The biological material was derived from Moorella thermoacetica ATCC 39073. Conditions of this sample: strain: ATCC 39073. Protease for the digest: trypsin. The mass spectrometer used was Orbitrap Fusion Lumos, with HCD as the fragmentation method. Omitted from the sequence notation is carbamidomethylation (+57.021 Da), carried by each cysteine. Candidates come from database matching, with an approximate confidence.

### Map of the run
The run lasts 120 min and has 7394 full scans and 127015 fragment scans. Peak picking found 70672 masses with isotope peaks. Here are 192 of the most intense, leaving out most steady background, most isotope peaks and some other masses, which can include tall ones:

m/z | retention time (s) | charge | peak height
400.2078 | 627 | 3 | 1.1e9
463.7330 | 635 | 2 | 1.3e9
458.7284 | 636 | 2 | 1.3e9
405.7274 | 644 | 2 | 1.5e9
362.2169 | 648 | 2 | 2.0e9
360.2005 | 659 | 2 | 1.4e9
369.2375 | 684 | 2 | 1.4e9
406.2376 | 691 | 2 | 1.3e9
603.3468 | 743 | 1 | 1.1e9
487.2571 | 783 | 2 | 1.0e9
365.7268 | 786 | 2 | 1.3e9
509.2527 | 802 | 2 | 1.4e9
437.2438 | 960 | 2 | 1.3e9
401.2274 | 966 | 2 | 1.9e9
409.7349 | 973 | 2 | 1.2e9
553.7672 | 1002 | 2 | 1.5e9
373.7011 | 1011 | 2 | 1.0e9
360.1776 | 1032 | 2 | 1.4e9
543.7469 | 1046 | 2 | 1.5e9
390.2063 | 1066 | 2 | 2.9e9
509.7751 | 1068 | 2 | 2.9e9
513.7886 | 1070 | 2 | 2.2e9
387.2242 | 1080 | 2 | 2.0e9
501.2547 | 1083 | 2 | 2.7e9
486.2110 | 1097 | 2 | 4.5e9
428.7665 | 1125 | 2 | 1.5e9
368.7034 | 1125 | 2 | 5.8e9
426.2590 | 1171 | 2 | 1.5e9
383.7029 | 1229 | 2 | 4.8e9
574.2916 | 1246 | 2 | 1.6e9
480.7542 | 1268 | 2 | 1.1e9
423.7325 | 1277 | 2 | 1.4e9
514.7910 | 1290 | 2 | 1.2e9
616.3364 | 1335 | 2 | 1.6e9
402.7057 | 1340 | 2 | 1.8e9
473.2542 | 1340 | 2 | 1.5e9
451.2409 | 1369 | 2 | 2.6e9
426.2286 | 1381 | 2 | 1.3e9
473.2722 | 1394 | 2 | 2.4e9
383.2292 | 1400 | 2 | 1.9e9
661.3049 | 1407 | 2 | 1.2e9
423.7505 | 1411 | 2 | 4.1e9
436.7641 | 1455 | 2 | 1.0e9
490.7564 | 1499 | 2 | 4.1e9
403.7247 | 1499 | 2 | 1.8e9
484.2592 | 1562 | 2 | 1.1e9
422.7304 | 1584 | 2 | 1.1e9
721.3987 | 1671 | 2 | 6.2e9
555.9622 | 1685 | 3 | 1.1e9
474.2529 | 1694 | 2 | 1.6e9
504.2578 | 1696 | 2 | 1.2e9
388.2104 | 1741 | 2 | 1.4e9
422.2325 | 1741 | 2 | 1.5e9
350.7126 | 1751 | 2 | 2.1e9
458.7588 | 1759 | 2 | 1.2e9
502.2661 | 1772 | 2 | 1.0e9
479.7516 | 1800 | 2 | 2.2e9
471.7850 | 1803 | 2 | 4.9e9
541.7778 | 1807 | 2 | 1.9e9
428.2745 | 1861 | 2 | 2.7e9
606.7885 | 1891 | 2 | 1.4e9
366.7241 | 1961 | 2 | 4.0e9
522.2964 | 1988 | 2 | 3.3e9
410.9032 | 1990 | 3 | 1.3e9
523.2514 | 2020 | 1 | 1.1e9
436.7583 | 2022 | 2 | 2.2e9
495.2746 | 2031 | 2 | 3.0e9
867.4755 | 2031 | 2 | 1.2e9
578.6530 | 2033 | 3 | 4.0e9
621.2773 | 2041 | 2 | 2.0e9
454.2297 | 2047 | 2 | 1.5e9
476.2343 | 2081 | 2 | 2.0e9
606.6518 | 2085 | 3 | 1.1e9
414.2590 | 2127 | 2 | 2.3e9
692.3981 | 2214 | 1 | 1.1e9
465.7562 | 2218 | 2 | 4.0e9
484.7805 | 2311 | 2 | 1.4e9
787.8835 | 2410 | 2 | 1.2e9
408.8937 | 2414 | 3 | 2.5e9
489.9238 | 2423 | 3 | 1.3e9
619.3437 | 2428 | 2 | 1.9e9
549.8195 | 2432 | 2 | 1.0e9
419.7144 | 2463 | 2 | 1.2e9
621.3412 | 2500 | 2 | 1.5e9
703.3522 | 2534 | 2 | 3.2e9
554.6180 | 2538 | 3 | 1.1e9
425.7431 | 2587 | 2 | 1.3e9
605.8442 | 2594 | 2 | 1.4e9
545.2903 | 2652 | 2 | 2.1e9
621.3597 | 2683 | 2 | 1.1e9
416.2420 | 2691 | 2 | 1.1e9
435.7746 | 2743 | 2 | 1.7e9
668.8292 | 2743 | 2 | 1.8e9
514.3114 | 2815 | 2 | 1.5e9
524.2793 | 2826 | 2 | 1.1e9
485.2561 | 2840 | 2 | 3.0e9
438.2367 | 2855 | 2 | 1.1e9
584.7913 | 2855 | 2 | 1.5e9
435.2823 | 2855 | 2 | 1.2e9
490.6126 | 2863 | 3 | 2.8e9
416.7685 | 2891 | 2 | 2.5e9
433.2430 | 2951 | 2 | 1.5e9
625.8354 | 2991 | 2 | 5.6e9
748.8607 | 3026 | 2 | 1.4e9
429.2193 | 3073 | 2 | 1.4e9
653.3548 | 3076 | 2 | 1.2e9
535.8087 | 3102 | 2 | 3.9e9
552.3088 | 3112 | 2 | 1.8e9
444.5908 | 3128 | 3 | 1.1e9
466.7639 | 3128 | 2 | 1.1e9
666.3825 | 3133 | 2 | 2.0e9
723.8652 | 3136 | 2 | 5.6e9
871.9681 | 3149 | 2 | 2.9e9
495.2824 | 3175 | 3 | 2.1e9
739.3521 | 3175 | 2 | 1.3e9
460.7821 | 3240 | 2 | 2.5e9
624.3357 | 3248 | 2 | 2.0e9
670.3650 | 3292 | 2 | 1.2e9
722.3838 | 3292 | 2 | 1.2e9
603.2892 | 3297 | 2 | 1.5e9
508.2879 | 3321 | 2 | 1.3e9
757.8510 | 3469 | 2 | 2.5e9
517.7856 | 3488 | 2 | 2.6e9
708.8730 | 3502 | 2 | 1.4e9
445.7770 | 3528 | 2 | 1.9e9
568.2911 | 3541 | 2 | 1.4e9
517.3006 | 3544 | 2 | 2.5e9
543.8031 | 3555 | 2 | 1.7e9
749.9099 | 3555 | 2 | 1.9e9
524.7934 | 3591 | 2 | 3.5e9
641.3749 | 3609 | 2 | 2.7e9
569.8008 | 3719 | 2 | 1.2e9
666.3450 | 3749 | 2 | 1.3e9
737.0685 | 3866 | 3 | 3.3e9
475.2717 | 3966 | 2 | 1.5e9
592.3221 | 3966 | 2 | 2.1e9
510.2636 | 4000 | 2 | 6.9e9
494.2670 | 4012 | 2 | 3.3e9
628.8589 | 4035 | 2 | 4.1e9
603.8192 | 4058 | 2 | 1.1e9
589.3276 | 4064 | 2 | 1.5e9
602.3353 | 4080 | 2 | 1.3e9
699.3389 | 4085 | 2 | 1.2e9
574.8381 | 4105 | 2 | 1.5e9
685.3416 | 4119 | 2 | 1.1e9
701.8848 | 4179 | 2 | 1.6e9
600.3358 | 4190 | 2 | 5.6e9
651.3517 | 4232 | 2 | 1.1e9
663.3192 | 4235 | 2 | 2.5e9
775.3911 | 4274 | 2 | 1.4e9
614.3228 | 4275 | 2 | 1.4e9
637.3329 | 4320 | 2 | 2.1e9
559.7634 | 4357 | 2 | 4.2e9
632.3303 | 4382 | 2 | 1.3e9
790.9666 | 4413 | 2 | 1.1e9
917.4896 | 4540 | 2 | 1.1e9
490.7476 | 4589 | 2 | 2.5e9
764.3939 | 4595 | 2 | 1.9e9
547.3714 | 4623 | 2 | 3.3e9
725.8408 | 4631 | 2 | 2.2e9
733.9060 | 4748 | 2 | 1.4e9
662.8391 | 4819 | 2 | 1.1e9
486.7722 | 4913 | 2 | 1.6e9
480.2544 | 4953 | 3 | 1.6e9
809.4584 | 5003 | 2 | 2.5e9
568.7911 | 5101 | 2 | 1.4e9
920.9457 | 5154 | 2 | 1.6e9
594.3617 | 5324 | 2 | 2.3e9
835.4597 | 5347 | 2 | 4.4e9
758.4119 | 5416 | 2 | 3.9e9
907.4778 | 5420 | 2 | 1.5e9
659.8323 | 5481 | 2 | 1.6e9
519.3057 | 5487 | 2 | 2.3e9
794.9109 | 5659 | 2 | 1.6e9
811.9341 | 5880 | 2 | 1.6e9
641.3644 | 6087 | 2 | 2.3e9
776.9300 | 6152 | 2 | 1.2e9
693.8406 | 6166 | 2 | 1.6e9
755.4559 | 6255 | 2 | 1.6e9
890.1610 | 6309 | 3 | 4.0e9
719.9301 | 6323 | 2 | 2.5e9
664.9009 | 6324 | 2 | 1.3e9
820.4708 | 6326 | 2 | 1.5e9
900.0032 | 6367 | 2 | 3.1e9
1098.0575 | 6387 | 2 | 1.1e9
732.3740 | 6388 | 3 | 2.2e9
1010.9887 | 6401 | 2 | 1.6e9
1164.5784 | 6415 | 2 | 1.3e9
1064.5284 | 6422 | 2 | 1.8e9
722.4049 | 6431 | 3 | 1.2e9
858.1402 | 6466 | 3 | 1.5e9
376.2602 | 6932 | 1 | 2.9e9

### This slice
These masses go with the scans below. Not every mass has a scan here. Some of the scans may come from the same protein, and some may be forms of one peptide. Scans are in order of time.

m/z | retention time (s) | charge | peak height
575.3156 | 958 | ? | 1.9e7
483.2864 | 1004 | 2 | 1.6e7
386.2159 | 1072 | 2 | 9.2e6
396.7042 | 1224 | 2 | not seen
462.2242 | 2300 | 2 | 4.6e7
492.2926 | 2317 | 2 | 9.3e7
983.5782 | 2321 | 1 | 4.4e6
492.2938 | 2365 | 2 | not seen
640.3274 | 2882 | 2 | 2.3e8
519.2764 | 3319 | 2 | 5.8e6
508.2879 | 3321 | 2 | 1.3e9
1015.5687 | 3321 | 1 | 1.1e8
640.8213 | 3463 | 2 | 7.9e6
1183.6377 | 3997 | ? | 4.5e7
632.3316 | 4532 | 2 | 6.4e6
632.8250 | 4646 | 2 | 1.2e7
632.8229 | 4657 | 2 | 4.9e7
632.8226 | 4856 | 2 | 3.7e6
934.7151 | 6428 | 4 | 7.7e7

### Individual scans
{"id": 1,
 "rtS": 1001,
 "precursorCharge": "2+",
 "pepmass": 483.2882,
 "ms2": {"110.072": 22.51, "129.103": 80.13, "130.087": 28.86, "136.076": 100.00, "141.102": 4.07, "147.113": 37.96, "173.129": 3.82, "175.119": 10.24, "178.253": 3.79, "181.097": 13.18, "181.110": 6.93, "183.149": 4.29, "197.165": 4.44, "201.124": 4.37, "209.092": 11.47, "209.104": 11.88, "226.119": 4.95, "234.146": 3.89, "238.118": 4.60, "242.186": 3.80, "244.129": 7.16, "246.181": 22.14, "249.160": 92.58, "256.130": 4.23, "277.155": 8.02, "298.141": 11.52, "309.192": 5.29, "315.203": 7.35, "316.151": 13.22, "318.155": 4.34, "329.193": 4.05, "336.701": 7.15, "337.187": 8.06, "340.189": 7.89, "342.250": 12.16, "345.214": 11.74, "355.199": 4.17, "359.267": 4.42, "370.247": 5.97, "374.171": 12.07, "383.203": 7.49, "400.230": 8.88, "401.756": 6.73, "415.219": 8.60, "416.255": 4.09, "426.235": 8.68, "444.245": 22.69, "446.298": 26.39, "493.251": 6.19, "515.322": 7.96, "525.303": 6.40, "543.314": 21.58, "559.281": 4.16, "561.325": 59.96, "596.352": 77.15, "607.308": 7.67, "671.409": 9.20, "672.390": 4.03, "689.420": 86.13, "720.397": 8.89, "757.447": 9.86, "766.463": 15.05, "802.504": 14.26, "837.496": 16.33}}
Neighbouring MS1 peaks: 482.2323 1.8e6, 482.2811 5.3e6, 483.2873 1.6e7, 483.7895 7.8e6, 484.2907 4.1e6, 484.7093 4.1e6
Marked peaks: 147.113: y1+ +K; 246.181: y2+ +V; 359.267: y3+ +I; 446.298: y4+ +S; 561.325: y5+ +D; 689.420: y6+ +K; 345.214: y6++; 802.504: y7+ +I; 401.756: y7++; 277.155: b2+ +YI; 607.308: b5+ +KDS; 720.397: b6+ +I; 129.103: y1-H2O+; 130.087: y1-NH3+; 543.314: y5-H2O+; 671.409: y6-H2O+; 672.390: y6-NH3+; 336.701: y6-NH3++; 249.160: a2+; 173.129: internal SI-CO; 201.124: internal SI; 242.186: internal IK; 244.129: internal KD; 298.141: internal DSI-H2O; 316.151: internal DSI; 415.219: internal DSIV; 444.245: internal IKDS; 136.076: immonium Y
Call: YIKDSIVK [99%]
Source protein: Pyruvate:ferredoxin oxidoreductase (Moth_0064, Q2RMD6)

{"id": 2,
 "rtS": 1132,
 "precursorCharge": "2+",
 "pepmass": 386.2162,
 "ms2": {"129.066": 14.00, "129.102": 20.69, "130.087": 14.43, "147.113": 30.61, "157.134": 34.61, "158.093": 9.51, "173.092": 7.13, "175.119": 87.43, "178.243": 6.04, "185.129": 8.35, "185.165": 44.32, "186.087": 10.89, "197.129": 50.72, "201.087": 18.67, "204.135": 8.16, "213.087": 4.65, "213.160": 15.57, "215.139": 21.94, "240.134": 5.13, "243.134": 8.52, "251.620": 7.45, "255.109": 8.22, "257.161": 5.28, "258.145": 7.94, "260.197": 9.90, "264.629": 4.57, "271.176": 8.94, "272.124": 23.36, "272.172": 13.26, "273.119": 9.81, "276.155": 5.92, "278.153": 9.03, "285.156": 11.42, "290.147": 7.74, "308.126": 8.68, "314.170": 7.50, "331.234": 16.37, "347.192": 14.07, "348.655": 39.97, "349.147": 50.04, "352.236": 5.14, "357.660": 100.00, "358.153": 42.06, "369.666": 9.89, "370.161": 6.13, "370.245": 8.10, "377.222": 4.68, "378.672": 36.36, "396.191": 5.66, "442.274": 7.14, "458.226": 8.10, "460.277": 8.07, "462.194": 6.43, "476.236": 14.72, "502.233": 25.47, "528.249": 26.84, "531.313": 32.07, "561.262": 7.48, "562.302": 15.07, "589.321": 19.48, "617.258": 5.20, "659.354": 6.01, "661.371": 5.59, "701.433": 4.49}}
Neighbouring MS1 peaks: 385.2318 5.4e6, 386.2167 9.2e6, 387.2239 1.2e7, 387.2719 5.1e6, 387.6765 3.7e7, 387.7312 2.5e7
Marked peaks: 147.113: y1+ +K; 260.197: y2+ +I; 331.234: y3+ +A; 460.277: y4+ +E; 197.129: b2+ +PV; 129.102: y1-H2O+; 130.087: y1-NH3+
Call: PVDEAIK [70%]
Source protein: Pyruvate:ferredoxin oxidoreductase (Moth_0064, Q2RMD6), if the peptide is right

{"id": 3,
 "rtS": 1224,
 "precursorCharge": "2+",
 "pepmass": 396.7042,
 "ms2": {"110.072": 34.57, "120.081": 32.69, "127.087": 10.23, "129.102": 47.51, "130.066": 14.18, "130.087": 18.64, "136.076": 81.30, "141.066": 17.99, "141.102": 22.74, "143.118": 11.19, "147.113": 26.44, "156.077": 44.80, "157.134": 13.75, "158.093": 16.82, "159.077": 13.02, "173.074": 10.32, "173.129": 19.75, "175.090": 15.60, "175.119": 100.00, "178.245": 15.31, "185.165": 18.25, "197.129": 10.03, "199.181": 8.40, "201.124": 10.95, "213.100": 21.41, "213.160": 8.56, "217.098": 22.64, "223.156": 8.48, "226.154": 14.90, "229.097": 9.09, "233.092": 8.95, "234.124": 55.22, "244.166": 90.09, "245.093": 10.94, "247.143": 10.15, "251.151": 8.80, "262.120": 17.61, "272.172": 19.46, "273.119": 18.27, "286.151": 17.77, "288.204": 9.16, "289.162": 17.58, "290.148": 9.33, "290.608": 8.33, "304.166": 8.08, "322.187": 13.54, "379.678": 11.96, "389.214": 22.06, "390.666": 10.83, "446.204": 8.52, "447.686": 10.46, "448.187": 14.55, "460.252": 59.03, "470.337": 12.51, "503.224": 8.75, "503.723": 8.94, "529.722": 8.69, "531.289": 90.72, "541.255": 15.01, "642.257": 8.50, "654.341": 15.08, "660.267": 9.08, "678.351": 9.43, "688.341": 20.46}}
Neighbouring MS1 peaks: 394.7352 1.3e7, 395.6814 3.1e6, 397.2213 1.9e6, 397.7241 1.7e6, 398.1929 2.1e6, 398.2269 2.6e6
Marked peaks: 175.119: y1+ +R; 290.148: y2+ +D; 389.214: y3+ +V; 460.252: y4+ +A; 531.289: y5+ +A; 678.351: y6+ +F; 262.120: b2+ +NF; 158.093: y1-NH3+; 273.119: y2-NH3+; 245.093: b2-NH3+; 234.124: a2+; 120.081: immonium F
Call: NFAAVDR [99%]
Source protein: Pyruvate:ferredoxin oxidoreductase (Moth_0064, Q2RMD6)

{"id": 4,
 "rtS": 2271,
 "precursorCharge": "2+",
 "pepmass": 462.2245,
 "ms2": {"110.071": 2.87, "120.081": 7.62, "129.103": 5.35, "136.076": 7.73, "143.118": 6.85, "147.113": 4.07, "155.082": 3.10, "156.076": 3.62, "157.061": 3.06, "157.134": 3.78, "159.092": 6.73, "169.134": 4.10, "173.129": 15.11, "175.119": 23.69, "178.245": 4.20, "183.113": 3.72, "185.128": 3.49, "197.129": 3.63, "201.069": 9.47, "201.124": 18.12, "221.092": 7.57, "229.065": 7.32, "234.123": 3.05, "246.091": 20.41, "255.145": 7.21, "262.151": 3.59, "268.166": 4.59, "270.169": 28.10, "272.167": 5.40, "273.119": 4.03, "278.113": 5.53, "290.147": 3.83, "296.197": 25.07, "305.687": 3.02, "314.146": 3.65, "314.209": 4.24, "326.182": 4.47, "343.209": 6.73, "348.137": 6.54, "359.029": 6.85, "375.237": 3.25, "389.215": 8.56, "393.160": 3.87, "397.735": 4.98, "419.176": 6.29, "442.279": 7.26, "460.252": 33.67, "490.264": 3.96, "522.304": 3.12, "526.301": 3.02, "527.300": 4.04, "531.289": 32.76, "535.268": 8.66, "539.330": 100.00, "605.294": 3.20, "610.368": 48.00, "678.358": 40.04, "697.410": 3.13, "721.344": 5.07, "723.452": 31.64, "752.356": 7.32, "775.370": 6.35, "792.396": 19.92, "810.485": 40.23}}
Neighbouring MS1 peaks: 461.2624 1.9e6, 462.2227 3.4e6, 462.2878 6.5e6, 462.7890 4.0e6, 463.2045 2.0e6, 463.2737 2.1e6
Relative to scan 3, this peptide measures about 131.04 Da heavier. Recurring here: that scan's y1+, y2+, y3+, y4+, y5+ and y6+. Moved by the same mass: scan 3's b2+ to 393.160 (b3+ here).
Marked peaks: 175.119: y1+ +R; 290.147: y2+ +D; 389.215: y3+ +V; 460.252: y4+ +A; 531.289: y5+ +A; 678.358: y6+ +F; 792.396: y7+ +N; 246.091: b2+ +MN; 393.160: b3+ +F; 273.119: y2-NH3+; 775.370: y7-NH3+; 229.065: b2-NH3+; 120.081: immonium F
Call: MNFAAVDR [99%]
Source protein: Pyruvate:ferredoxin oxidoreductase (Moth_0064, Q2RMD6)

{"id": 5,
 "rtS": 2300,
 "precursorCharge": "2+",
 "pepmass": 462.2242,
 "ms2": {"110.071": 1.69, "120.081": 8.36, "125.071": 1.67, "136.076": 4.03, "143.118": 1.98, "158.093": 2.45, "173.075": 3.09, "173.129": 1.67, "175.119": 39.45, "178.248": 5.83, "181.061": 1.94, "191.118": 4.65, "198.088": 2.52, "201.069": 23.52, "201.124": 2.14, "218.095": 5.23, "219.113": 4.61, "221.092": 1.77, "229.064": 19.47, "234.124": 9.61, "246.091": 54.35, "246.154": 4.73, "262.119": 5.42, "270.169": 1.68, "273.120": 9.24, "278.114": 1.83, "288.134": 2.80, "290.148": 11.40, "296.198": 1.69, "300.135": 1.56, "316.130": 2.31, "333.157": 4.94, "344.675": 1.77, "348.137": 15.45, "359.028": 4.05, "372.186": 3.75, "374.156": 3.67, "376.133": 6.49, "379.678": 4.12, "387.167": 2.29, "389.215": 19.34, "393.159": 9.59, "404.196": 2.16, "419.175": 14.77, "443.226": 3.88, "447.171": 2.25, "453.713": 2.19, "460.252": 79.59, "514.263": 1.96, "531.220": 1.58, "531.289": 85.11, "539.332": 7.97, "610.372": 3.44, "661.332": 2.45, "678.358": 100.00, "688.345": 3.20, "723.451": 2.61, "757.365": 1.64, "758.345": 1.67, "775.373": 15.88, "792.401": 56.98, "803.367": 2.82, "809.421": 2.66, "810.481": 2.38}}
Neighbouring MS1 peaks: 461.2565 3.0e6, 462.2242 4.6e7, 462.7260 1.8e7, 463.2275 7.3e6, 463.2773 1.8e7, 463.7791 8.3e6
Same precursor as scan 4 and at about the same time. The peaks in common include that scan's b3+, y1+, y2+, y3+, y4+, y5+, y6+ and y7+.
Marked peaks: 175.119: y1+ +R; 290.148: y2+ +D; 389.215: y3+ +V; 460.252: y4+ +A; 531.289: y5+ +A; 678.358: y6+ +F; 792.401: y7+ +N; 246.091: b2+ +MN; 393.159: b3+ +F; 158.093: y1-NH3+; 273.120: y2-NH3+; 372.186: y3-NH3+; 443.226: y4-NH3+; 514.263: y5-NH3+; 661.332: y6-NH3+; 775.373: y7-NH3+; 229.064: b2-NH3+; 376.133: b3-NH3+; 447.171: b4-NH3+; 218.095: a2+; 453.713: parent-NH3++; 191.118: internal FA-CO; 219.113: internal FA; 234.124: internal NF-CO; 262.119: internal NF; 333.157: internal NFA; 404.196: internal NFAA; 120.081: immonium F
Call: MNFAAVDR [99%]
Source protein: Pyruvate:ferredoxin oxidoreductase (Moth_0064, Q2RMD6)

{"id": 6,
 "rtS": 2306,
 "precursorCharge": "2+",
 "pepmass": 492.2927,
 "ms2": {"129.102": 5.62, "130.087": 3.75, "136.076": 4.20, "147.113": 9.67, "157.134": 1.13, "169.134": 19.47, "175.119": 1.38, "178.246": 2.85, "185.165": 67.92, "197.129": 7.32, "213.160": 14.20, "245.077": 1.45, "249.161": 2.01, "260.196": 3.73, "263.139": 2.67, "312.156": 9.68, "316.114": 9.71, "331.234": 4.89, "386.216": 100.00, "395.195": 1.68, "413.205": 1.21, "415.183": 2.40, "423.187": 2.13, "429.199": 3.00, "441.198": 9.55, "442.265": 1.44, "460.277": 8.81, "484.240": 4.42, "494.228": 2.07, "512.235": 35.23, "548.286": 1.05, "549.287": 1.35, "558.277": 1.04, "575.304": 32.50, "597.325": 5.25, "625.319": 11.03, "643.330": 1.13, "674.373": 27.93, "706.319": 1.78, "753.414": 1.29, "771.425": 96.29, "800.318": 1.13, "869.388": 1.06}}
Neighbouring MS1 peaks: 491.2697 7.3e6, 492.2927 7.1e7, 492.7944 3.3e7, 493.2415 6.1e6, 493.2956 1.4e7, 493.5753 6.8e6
Marked peaks: 147.113: y1+ +K; 260.196: y2+ +I; 331.234: y3+ +A; 460.277: y4+ +E; 575.304: y5+ +D; 674.373: y6+ +V; 771.425: y7+ +P; 386.216: y7++; 213.160: b2+ +VI; 129.102: y1-H2O+; 130.087: y1-NH3+; 442.265: y4-H2O+; 558.277: y5-NH3+; 753.414: y7-H2O+; 185.165: a2+; 169.134: internal PV-CO; 197.129: internal PV; 245.077: internal DE; 312.156: internal PVD; 316.114: internal DEA; 415.183: internal VDEA; 429.199: internal DEAI; 441.198: internal PVDE; 512.235: internal PVDEA; 625.319: internal PVDEAI
Call: VIPVDEAIK [99%]
Source protein: Pyruvate:ferredoxin oxidoreductase (Moth_0064, Q2RMD6)

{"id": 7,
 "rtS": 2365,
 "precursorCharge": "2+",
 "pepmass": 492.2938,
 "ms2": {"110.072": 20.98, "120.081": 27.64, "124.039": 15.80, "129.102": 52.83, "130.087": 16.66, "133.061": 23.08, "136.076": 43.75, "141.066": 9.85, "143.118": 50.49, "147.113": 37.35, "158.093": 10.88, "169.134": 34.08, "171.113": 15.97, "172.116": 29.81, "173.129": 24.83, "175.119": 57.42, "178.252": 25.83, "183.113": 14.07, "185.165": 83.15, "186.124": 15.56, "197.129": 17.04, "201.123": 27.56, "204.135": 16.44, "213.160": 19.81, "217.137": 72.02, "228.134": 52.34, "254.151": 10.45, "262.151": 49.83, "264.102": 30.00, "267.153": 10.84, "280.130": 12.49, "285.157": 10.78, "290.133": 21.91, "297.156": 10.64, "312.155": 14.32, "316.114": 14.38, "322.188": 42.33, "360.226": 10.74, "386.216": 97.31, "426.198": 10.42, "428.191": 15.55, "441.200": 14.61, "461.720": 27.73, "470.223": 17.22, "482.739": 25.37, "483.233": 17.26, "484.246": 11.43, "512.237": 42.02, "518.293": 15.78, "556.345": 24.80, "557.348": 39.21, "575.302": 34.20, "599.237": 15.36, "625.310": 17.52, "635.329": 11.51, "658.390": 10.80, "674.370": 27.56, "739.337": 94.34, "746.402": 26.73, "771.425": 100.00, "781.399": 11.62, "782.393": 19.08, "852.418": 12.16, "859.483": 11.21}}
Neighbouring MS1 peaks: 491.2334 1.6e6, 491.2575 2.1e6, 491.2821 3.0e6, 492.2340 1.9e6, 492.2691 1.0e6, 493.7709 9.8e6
Same precursor as scan 6. The peaks in common include scan 6's b2+, y1+, y5+, y6+, y7+ and y7++.
Marked peaks: 147.113: y1+ +K; 575.302: y5+; 674.370: y6+ +V; 771.425: y7+ +P; 386.216: y7++; 213.160: b2+ +VI; 129.102: y1-H2O+; 130.087: y1-NH3+; 185.165: a2+; 312.155: internal PVD; 316.114: internal DEA; 441.200: internal PVDE; 512.237: internal PVDEA
Call: VIPVDEAIK [98%]
Source protein: Pyruvate:ferredoxin oxidoreductase (Moth_0064, Q2RMD6)

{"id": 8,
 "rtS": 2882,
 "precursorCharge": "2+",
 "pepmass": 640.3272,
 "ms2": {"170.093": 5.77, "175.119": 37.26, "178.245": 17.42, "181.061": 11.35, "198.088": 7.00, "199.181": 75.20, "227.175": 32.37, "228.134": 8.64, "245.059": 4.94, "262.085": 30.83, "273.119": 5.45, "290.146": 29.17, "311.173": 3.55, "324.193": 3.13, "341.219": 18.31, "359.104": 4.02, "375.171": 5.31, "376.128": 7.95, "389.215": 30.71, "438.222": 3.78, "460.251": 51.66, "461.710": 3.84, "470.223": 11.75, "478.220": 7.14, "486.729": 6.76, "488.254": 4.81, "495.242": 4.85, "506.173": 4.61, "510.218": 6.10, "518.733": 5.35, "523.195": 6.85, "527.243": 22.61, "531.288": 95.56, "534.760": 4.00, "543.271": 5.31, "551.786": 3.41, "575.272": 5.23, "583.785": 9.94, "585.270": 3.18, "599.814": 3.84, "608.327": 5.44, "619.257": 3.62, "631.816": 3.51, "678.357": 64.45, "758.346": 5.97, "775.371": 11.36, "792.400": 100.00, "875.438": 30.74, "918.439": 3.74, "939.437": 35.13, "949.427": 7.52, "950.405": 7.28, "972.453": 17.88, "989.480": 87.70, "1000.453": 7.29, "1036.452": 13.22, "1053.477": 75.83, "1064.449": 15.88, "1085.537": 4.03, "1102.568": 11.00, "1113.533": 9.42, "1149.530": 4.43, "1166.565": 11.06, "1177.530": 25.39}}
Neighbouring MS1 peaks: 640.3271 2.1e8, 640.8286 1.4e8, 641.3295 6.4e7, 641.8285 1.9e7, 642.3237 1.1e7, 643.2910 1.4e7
Relative to scan 4, this peptide measures about 356.21 Da heavier. The peaks in common include that scan's y1+, y2+, y3+, y4+, y5+, y6+ and y7+.
Marked peaks: 175.119: y1+ +R; 290.146: y2+ +D; 389.215: y3+ +V; 460.251: y4+ +A; 531.288: y5+ +A; 678.357: y6+ +F; 792.400: y7+ +N; 939.437: y8+ +M[+15.9949]; 470.223: y8++; 1053.477: y9+ +N; 527.243: y9++; 1166.565: y10+ +L; 583.785: y10++; 227.175: b2+ +IL; 341.219: b3+ +N; 488.254: b4+ +M[+15.9949]; 273.119: y2-NH3+; 775.371: y7-NH3+; 875.438: y8-CH4SO+; 438.222: y8-CH4SO++; 461.710: y8-NH3++; 989.480: y9-CH4SO+; 1036.452: y9-NH3+; 495.242: y9-CH4SO++; 518.733: y9-NH3++; 1102.568: y10-CH4SO+; 1149.530: y10-NH3+; 551.786: y10-CH4SO++; 575.272: y10-NH3++; 324.193: b3-NH3+; 585.270: b5-NH3+; 199.181: a2+; 608.327: parent-CH4SO++; 631.816: parent-NH3++; 228.134: internal LN; 262.085: internal NM[+15.9949]; 375.171: internal LNM[+15.9949]; 376.128: internal NM[+15.9949]N; 523.195: internal NM[+15.9949]NF
Call: ILNM[+15.9949]NFAAVDR [99%]
Source protein: Pyruvate:ferredoxin oxidoreductase (Moth_0064, Q2RMD6)

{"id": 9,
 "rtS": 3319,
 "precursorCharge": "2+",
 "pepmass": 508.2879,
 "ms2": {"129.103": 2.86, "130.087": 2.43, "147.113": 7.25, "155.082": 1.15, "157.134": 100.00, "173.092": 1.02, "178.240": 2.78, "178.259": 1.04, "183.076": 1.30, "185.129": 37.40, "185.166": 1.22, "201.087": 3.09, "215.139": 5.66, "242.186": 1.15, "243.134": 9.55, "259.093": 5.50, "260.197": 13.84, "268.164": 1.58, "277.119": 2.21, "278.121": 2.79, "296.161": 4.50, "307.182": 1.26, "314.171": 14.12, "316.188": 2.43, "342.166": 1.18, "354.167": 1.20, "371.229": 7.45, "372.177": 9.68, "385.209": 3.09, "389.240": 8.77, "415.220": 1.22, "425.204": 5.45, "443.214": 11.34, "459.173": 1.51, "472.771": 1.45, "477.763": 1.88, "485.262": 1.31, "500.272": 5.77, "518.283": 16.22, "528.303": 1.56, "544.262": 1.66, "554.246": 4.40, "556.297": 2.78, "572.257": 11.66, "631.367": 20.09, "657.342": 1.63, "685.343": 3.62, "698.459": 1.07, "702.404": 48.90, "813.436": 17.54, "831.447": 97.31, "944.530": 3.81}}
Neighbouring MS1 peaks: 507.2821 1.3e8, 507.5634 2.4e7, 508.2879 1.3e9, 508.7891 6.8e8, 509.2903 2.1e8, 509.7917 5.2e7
Marked peaks: 147.113: y1+ +K; 260.197: y2+ +I; 389.240: y3+ +E; 518.283: y4+ +E; 631.367: y5+ +L; 316.188: y5++; 702.404: y6+ +A; 831.447: y7+ +E; 944.530: y8+ +L; 472.771: y8++; 185.129: b2+ +AL; 314.171: b3+ +E; 385.209: b4+ +A; 129.103: y1-H2O+; 130.087: y1-NH3+; 242.186: y2-H2O+; 371.229: y3-H2O+; 500.272: y4-H2O+; 307.182: y5-H2O++; 813.436: y7-H2O+; 296.161: b3-H2O+; 157.134: a2+; 173.092: internal EA-CO; 183.076: internal EA-H2O; 201.087: internal EA; 215.139: internal LE-CO; 243.134: internal LE; 259.093: internal EE; 354.167: internal LEE-H2O; 372.177: internal LEE; 443.214: internal EALE; 485.262: internal LEEI
Call: ALEALEEIK [99%]
Source protein: Pyruvate:ferredoxin oxidoreductase (Moth_0064, Q2RMD6)

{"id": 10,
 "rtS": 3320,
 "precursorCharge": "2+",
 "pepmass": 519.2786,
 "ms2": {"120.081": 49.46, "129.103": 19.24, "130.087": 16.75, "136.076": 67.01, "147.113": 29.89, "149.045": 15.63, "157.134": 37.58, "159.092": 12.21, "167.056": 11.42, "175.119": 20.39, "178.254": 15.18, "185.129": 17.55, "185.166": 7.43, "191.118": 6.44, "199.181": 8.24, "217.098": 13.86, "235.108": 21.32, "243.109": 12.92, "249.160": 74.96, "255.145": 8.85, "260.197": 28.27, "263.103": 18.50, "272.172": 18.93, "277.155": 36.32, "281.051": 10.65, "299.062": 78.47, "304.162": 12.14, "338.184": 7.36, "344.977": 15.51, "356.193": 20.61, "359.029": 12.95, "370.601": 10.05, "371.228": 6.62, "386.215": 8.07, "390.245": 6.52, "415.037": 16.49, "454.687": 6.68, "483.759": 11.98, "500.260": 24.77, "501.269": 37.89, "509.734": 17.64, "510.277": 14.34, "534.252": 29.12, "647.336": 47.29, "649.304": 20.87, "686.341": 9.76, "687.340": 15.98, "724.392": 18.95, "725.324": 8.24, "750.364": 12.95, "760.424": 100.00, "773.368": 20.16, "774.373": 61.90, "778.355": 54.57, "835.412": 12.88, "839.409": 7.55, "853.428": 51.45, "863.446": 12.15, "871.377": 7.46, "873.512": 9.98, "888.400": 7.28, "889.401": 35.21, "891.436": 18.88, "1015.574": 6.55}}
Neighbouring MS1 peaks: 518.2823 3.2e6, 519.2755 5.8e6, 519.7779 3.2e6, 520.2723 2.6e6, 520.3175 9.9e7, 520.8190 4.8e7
Compared with scan 9, the neutral mass is about 21.98 Da heavier. The peaks in common include that scan's b2+, y1+ and y2+. Moved by the same mass, divided by the ion's charge: scan 9's y6+ to 724.392, y7+ to 853.428, y8++ to 483.759.
Marked peaks: 147.113: y1+ +K; 260.197: y2+ +I; 724.392: y6+; 853.428: y7+ +E; 483.759: y8++ +L; 185.129: b2+ +AL; 778.355: b7+; 891.436: b8+ +I; 129.103: y1-H2O+; 130.087: y1-NH3+; 371.228: y3-H2O+; 835.412: y7-H2O+; 157.134: a2+; 750.364: a7+; 863.446: a8+; 510.277: parent-H2O++
Call: ALEALEEIK, carrying a sodium ion in place of a proton (+21.982 Da) at an undetermined site [90%]
Source protein: Pyruvate:ferredoxin oxidoreductase (Moth_0064, Q2RMD6)

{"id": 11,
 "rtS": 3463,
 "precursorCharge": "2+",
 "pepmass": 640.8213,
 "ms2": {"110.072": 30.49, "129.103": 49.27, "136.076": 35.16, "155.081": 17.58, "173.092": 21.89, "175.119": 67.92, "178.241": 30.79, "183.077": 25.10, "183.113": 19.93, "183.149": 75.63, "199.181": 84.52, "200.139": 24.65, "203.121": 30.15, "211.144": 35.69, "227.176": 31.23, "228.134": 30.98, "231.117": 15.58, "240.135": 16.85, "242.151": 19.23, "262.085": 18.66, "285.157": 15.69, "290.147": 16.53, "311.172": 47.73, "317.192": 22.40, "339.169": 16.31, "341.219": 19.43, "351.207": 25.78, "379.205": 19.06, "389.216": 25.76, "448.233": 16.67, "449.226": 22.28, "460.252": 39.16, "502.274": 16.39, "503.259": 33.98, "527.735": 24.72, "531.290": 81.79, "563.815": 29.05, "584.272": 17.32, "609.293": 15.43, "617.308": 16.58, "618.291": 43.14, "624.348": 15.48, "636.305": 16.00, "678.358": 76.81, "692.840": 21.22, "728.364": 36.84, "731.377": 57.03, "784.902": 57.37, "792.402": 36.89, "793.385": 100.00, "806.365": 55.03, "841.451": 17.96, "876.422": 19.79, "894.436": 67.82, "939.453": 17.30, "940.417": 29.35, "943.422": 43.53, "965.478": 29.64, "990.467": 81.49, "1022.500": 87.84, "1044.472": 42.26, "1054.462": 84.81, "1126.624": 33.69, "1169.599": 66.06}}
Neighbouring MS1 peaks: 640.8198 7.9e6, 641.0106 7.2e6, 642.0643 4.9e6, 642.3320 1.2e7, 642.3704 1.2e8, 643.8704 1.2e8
Relative to scan 8, this peptide measures about 0.99 Da heavier. Shared peaks include that scan's b2+, b3+, y1+, y2+, y3+, y4+, y5+ and y6+. Moved by the same mass, divided by the ion's charge: that scan's y7+ to 793.385, y8+ to 940.417, y9+ to 1054.462, y9++ to 527.735.
Marked peaks: 175.119: y1+ +R; 290.147: y2+ +D; 389.216: y3+ +V; 460.252: y4+ +A; 531.290: y5+ +A; 678.358: y6+ +F; 793.385: y7+ +N[+0.9840]; 940.417: y8+ +M[+15.9949]; 1054.462: y9+ +N; 527.735: y9++; 227.176: b2+ +IL; 341.219: b3+ +N; 876.422: y8-CH4SO+; 990.467: y9-CH4SO+; 199.181: a2+; 242.151: internal AAV
Call: ILNM[+15.9949]N[+0.9840]FAAVDR [95%]
Source protein: Pyruvate:ferredoxin oxidoreductase (Moth_0064, Q2RMD6)

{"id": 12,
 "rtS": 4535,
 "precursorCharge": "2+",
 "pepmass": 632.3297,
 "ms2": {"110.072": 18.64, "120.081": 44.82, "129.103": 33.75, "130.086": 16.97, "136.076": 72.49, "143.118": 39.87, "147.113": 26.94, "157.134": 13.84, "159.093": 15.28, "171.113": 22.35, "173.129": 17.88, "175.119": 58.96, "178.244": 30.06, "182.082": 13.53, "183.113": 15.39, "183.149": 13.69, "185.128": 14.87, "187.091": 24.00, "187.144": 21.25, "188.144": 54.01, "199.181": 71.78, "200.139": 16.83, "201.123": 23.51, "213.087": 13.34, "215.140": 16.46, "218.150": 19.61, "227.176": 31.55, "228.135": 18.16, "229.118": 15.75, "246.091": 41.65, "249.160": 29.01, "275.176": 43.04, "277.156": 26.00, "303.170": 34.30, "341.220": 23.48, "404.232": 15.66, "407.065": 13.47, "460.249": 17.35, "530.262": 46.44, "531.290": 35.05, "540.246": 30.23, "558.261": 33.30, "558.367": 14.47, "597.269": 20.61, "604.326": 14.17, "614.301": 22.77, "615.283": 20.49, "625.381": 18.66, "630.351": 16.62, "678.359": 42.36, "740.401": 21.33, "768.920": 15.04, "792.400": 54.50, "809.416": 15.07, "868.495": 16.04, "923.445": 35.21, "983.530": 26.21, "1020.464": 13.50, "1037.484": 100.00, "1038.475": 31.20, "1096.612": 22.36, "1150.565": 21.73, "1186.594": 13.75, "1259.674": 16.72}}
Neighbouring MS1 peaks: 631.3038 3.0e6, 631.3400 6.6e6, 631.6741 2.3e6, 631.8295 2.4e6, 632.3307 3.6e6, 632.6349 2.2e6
Relative to scan 8, this peptide measures about 15.99 Da lighter. Shared peaks include scan 8's b2+, b3+, y1+, y4+, y5+, y6+ and y7+. Shifted by that mass: that scan's y8+ to 923.445, y9+ to 1037.484, y10+ to 1150.565.
Marked peaks: 175.119: y1+ +R; 460.249: y4+ +AVD; 531.290: y5+ +A; 678.359: y6+ +F; 792.400: y7+ +N; 923.445: y8+ +M; 1037.484: y9+ +N; 1150.565: y10+ +L; 227.176: b2+ +IL; 341.220: b3+ +N; 1020.464: y9-NH3+; 199.181: a2+; 120.081: immonium F
Call: ILNMNFAAVDR [99%]
Source protein: Pyruvate:ferredoxin oxidoreductase (Moth_0064, Q2RMD6)

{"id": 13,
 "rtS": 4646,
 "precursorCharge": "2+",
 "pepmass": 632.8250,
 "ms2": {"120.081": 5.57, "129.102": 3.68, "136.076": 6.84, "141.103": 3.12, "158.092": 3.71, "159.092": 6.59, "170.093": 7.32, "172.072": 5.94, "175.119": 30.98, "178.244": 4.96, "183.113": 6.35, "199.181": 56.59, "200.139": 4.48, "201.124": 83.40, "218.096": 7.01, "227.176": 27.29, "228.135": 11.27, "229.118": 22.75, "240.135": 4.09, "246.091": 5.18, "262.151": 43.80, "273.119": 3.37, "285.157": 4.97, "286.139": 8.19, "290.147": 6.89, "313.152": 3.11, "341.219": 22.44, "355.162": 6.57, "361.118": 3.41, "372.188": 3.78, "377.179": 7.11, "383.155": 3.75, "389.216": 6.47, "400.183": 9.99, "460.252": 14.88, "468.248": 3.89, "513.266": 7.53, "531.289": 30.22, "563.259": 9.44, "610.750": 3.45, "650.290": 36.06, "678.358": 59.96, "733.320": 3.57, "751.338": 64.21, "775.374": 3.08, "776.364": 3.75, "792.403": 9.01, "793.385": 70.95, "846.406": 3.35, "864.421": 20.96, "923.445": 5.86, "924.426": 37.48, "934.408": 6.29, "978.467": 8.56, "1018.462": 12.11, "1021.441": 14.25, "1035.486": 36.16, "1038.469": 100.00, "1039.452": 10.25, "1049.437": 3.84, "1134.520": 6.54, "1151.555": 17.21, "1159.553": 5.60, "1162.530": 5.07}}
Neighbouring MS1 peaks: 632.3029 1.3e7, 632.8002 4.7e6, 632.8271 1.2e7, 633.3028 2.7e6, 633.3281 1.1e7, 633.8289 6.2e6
Against scan 12, this peptide measures about 0.99 Da heavier. The peaks in common include scan 12's b2+, b3+, y1+, y4+, y5+ and y6+. Moved by the same mass: scan 12's y7+ to 793.385, y8+ to 924.426, y9+ to 1038.469, y10+ to 1151.555.
Marked peaks: 175.119: y1+ +R; 290.147: y2+ +D; 389.216: y3+ +V; 460.252: y4+ +A; 531.289: y5+ +A; 678.358: y6+ +F; 793.385: y7+ +N[+0.9840]; 924.426: y8+ +M; 1038.469: y9+ +N; 1151.555: y10+ +L; 227.176: b2+ +IL; 341.219: b3+ +N; 158.092: y1-NH3+; 273.119: y2-NH3+; 372.188: y3-NH3+; 775.374: y7-H2O+; 776.364: y7-NH3+; 1021.441: y9-NH3+; 1134.520: y10-NH3+; 199.181: a2+; 200.139: internal LN-CO; 218.096: internal NM-CO; 228.135: internal LN; 246.091: internal NM; 286.139: internal AVD; 361.118: internal NMN[+0.9840]; 120.081: immonium F
Call: ILNMN[+0.9840]FAAVDR [99%]
Source protein: Pyruvate:ferredoxin oxidoreductase (Moth_0064, Q2RMD6)

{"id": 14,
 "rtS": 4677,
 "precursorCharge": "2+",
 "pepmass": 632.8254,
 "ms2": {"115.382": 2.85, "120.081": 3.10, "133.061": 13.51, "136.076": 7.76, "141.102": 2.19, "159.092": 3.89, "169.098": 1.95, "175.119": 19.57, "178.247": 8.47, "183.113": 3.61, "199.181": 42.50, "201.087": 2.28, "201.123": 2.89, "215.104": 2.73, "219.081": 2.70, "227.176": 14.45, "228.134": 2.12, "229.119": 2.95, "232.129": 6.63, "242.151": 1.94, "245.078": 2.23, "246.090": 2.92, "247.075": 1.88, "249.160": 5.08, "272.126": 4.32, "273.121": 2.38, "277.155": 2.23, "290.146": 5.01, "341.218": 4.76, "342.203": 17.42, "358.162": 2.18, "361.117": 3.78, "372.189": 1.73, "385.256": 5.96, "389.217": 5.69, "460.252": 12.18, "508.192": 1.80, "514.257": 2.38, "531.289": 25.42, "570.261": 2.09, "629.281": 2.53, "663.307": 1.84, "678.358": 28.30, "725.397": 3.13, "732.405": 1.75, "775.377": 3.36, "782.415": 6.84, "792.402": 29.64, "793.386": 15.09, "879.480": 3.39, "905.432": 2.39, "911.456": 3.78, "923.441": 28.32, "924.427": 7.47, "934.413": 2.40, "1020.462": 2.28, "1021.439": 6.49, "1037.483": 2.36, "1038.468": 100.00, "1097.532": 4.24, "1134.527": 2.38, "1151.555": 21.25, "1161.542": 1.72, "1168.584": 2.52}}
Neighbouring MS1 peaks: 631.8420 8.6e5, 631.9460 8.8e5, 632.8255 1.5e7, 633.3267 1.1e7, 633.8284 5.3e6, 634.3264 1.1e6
The same precursor as scan 13. A modification may sit on another residue here, which would move the fragments between the two sites. Shared peaks include scan 13's y1+, y2+, y3+, y4+, y5+, y6+, y9+ and y10+.
Marked peaks: 175.119: y1+ +R; 290.146: y2+ +D; 389.217: y3+ +V; 460.252: y4+ +A; 531.289: y5+ +A; 678.358: y6+ +F; 792.402: y7+ +N; 923.441: y8+ +M; 1038.468: y9+ +N[+0.9840]; 1151.555: y10+ +L; 227.176: b2+ +IL; 342.203: b3+ +N[+0.9840]; 273.121: y2-NH3+; 372.189: y3-NH3+; 775.377: y7-NH3+; 905.432: y8-H2O+; 1020.462: y9-H2O+; 1021.439: y9-NH3+; 1134.527: y10-NH3+; 570.261: b5-NH3+; 199.181: a2+; 201.123: internal LN[+0.9840]-CO; 215.104: internal VD; 219.081: internal N[+0.9840]M-CO; 229.119: internal LN[+0.9840]; 242.151: internal AAV; 246.090: internal MN; 247.075: internal N[+0.9840]M; 361.117: internal N[+0.9840]MN; 120.081: immonium F
Call: ILN[+0.9840]MNFAAVDR [90%]; ILNMN[+0.9840]FAAVDR [5%]
Same sequence; the site is what is uncertain.
Source protein: Pyruvate:ferredoxin oxidoreductase (Moth_0064, Q2RMD6)

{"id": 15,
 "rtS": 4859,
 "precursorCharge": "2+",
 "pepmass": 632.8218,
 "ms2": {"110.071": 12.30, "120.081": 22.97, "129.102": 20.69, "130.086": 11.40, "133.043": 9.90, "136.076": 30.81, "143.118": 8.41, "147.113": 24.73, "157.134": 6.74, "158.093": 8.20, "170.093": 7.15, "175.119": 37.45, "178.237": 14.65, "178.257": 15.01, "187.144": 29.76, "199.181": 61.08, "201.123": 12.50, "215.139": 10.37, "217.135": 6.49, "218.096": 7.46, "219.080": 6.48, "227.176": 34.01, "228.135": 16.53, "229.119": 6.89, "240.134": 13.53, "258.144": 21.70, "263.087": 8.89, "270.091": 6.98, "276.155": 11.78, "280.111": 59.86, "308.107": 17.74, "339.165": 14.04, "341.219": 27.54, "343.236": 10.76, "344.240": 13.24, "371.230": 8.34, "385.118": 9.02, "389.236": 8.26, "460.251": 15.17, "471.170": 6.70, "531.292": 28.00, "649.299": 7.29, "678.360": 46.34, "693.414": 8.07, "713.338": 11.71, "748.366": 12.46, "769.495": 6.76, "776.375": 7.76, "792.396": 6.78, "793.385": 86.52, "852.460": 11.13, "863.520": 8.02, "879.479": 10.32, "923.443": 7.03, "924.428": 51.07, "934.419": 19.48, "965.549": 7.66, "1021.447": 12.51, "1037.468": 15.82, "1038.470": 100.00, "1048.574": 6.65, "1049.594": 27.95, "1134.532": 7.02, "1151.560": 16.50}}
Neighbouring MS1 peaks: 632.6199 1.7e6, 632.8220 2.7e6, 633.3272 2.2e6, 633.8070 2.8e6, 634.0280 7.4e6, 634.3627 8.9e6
The same precursor as scan 13, but 4 min later. The peaks in common include scan 13's y1+, y4+, y5+, y6+, y7+, y8+, y9+ and y10+.
Marked peaks: 175.119: y1+ +R; 460.251: y4+ +AVD; 531.292: y5+ +A; 678.360: y6+ +F; 793.385: y7+ +N[+0.9840]; 924.428: y8+ +M; 1038.470: y9+ +N; 1151.560: y10+ +L; 227.176: b2+ +IL; 341.219: b3+ +N; 158.093: y1-NH3+; 1021.447: y9-NH3+; 1134.532: y10-NH3+; 199.181: a2+; 228.135: internal LN; 120.081: immonium F
Call: ILNMN[+0.9840]FAAVDR [99%]
Source protein: Pyruvate:ferredoxin oxidoreductase (Moth_0064, Q2RMD6)

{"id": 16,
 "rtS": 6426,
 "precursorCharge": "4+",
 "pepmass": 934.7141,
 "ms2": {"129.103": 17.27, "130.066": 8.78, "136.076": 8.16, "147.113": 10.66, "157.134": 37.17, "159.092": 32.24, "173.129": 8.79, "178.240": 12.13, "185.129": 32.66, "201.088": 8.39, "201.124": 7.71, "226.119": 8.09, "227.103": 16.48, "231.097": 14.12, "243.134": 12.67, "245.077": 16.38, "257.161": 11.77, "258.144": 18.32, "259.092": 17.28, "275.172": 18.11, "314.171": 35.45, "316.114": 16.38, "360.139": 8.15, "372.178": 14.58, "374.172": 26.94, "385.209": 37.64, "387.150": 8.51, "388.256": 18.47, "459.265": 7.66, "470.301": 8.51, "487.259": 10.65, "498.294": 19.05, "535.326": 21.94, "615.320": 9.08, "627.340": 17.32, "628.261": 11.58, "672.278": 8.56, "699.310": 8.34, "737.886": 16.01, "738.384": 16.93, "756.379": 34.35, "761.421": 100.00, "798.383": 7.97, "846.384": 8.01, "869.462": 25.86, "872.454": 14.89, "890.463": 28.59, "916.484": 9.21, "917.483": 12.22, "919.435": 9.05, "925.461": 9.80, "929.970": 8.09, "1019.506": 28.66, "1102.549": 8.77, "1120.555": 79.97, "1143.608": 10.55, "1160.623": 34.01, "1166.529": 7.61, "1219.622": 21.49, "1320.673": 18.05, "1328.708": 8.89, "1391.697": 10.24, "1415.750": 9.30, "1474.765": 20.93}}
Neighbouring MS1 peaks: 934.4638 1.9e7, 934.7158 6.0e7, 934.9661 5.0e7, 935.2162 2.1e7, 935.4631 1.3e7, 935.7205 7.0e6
Marked peaks: 147.113: y1+ +K; 275.172: y2+ +Q; 388.256: y3+ +I; 535.326: y4+ +F; 761.421: y6+ +PE; 890.463: y7+ +E; 1019.506: y8+ +E; 1120.555: y9+ +T; 1219.622: y10+ +V; 1320.673: y11+ +T; 1391.697: y12+ +A; 185.129: b2+ +AL; 314.171: b3+ +E; 385.209: b4+ +A; 498.294: b5+ +L; 627.340: b6+ +E; 756.379: b7+ +E; 869.462: b8+ +I; 1160.623: b10+ +KY; 1328.708: b12+ +PA; 1415.750: b13+ +S; 929.970: b17++; 129.103: y1-H2O+; 257.161: y2-H2O+; 258.144: y2-NH3+; 872.454: y7-H2O+; 1102.549: y9-H2O+; 157.134: a2+; 470.301: a5+; 173.129: internal TV-CO; 201.088: internal EA; 201.124: internal TV; 227.103: internal EP; 231.097: internal TE; 243.134: internal LE; 245.077: internal DE; 259.092: internal EE; 316.114: internal DEA; 360.139: internal TEE; 372.178: internal LEE; 374.172: internal PEF; 387.150: internal DEAA; 487.259: internal PEFI; 136.076: immonium Y; 159.092: immonium W
Call: ALEALEEIKYPASWADAVDEAAATVTEEPEFIQK via the M+1 peak [99%]
Source protein: Pyruvate:ferredoxin oxidoreductase (Moth_0064, Q2RMD6)

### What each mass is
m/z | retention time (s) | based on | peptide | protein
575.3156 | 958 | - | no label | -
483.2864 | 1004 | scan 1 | YIKDSIVK | Moth_0064
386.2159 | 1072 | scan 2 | PVDEAIK (uncertain) | Moth_0064, if the peptide is right
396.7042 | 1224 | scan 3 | NFAAVDR | Moth_0064
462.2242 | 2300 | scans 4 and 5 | MNFAAVDR | Moth_0064
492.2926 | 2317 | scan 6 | VIPVDEAIK | Moth_0064
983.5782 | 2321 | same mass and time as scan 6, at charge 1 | VIPVDEAIK | Moth_0064
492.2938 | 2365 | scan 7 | VIPVDEAIK | Moth_0064
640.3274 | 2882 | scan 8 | ILNM[+15.9949]NFAAVDR | Moth_0064
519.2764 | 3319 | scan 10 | ALEALEEIK + a sodium ion in place of a proton (+21.982 Da) (site open) | Moth_0064
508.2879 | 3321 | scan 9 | ALEALEEIK | Moth_0064
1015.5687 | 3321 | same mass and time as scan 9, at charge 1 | ALEALEEIK | Moth_0064
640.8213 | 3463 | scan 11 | ILNM[+15.9949]N[+0.9840]FAAVDR | Moth_0064
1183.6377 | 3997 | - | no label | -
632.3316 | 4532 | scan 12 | ILNMNFAAVDR | Moth_0064
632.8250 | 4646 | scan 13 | ILNMN[+0.9840]FAAVDR | Moth_0064
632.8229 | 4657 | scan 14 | ILN[+0.9840]MNFAAVDR (site uncertain) | Moth_0064
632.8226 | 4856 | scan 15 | ILNMN[+0.9840]FAAVDR | Moth_0064
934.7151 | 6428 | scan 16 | ALEALEEIKYPASWADAVDEAAATVTEEPEFIQK via the M+1 peak | Moth_0064

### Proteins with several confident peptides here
- Scans 1, 3, 4, 5, 6, 7, 8, 9, 10, 11, 12, 13, 14, 15 and 16: 7 peptides of Pyruvate:ferredoxin oxidoreductase (Moth_0064, Q2RMD6). These scans cover residues 569-585 and 594-638 of its 1171 residues. Scan 2 may belong here too.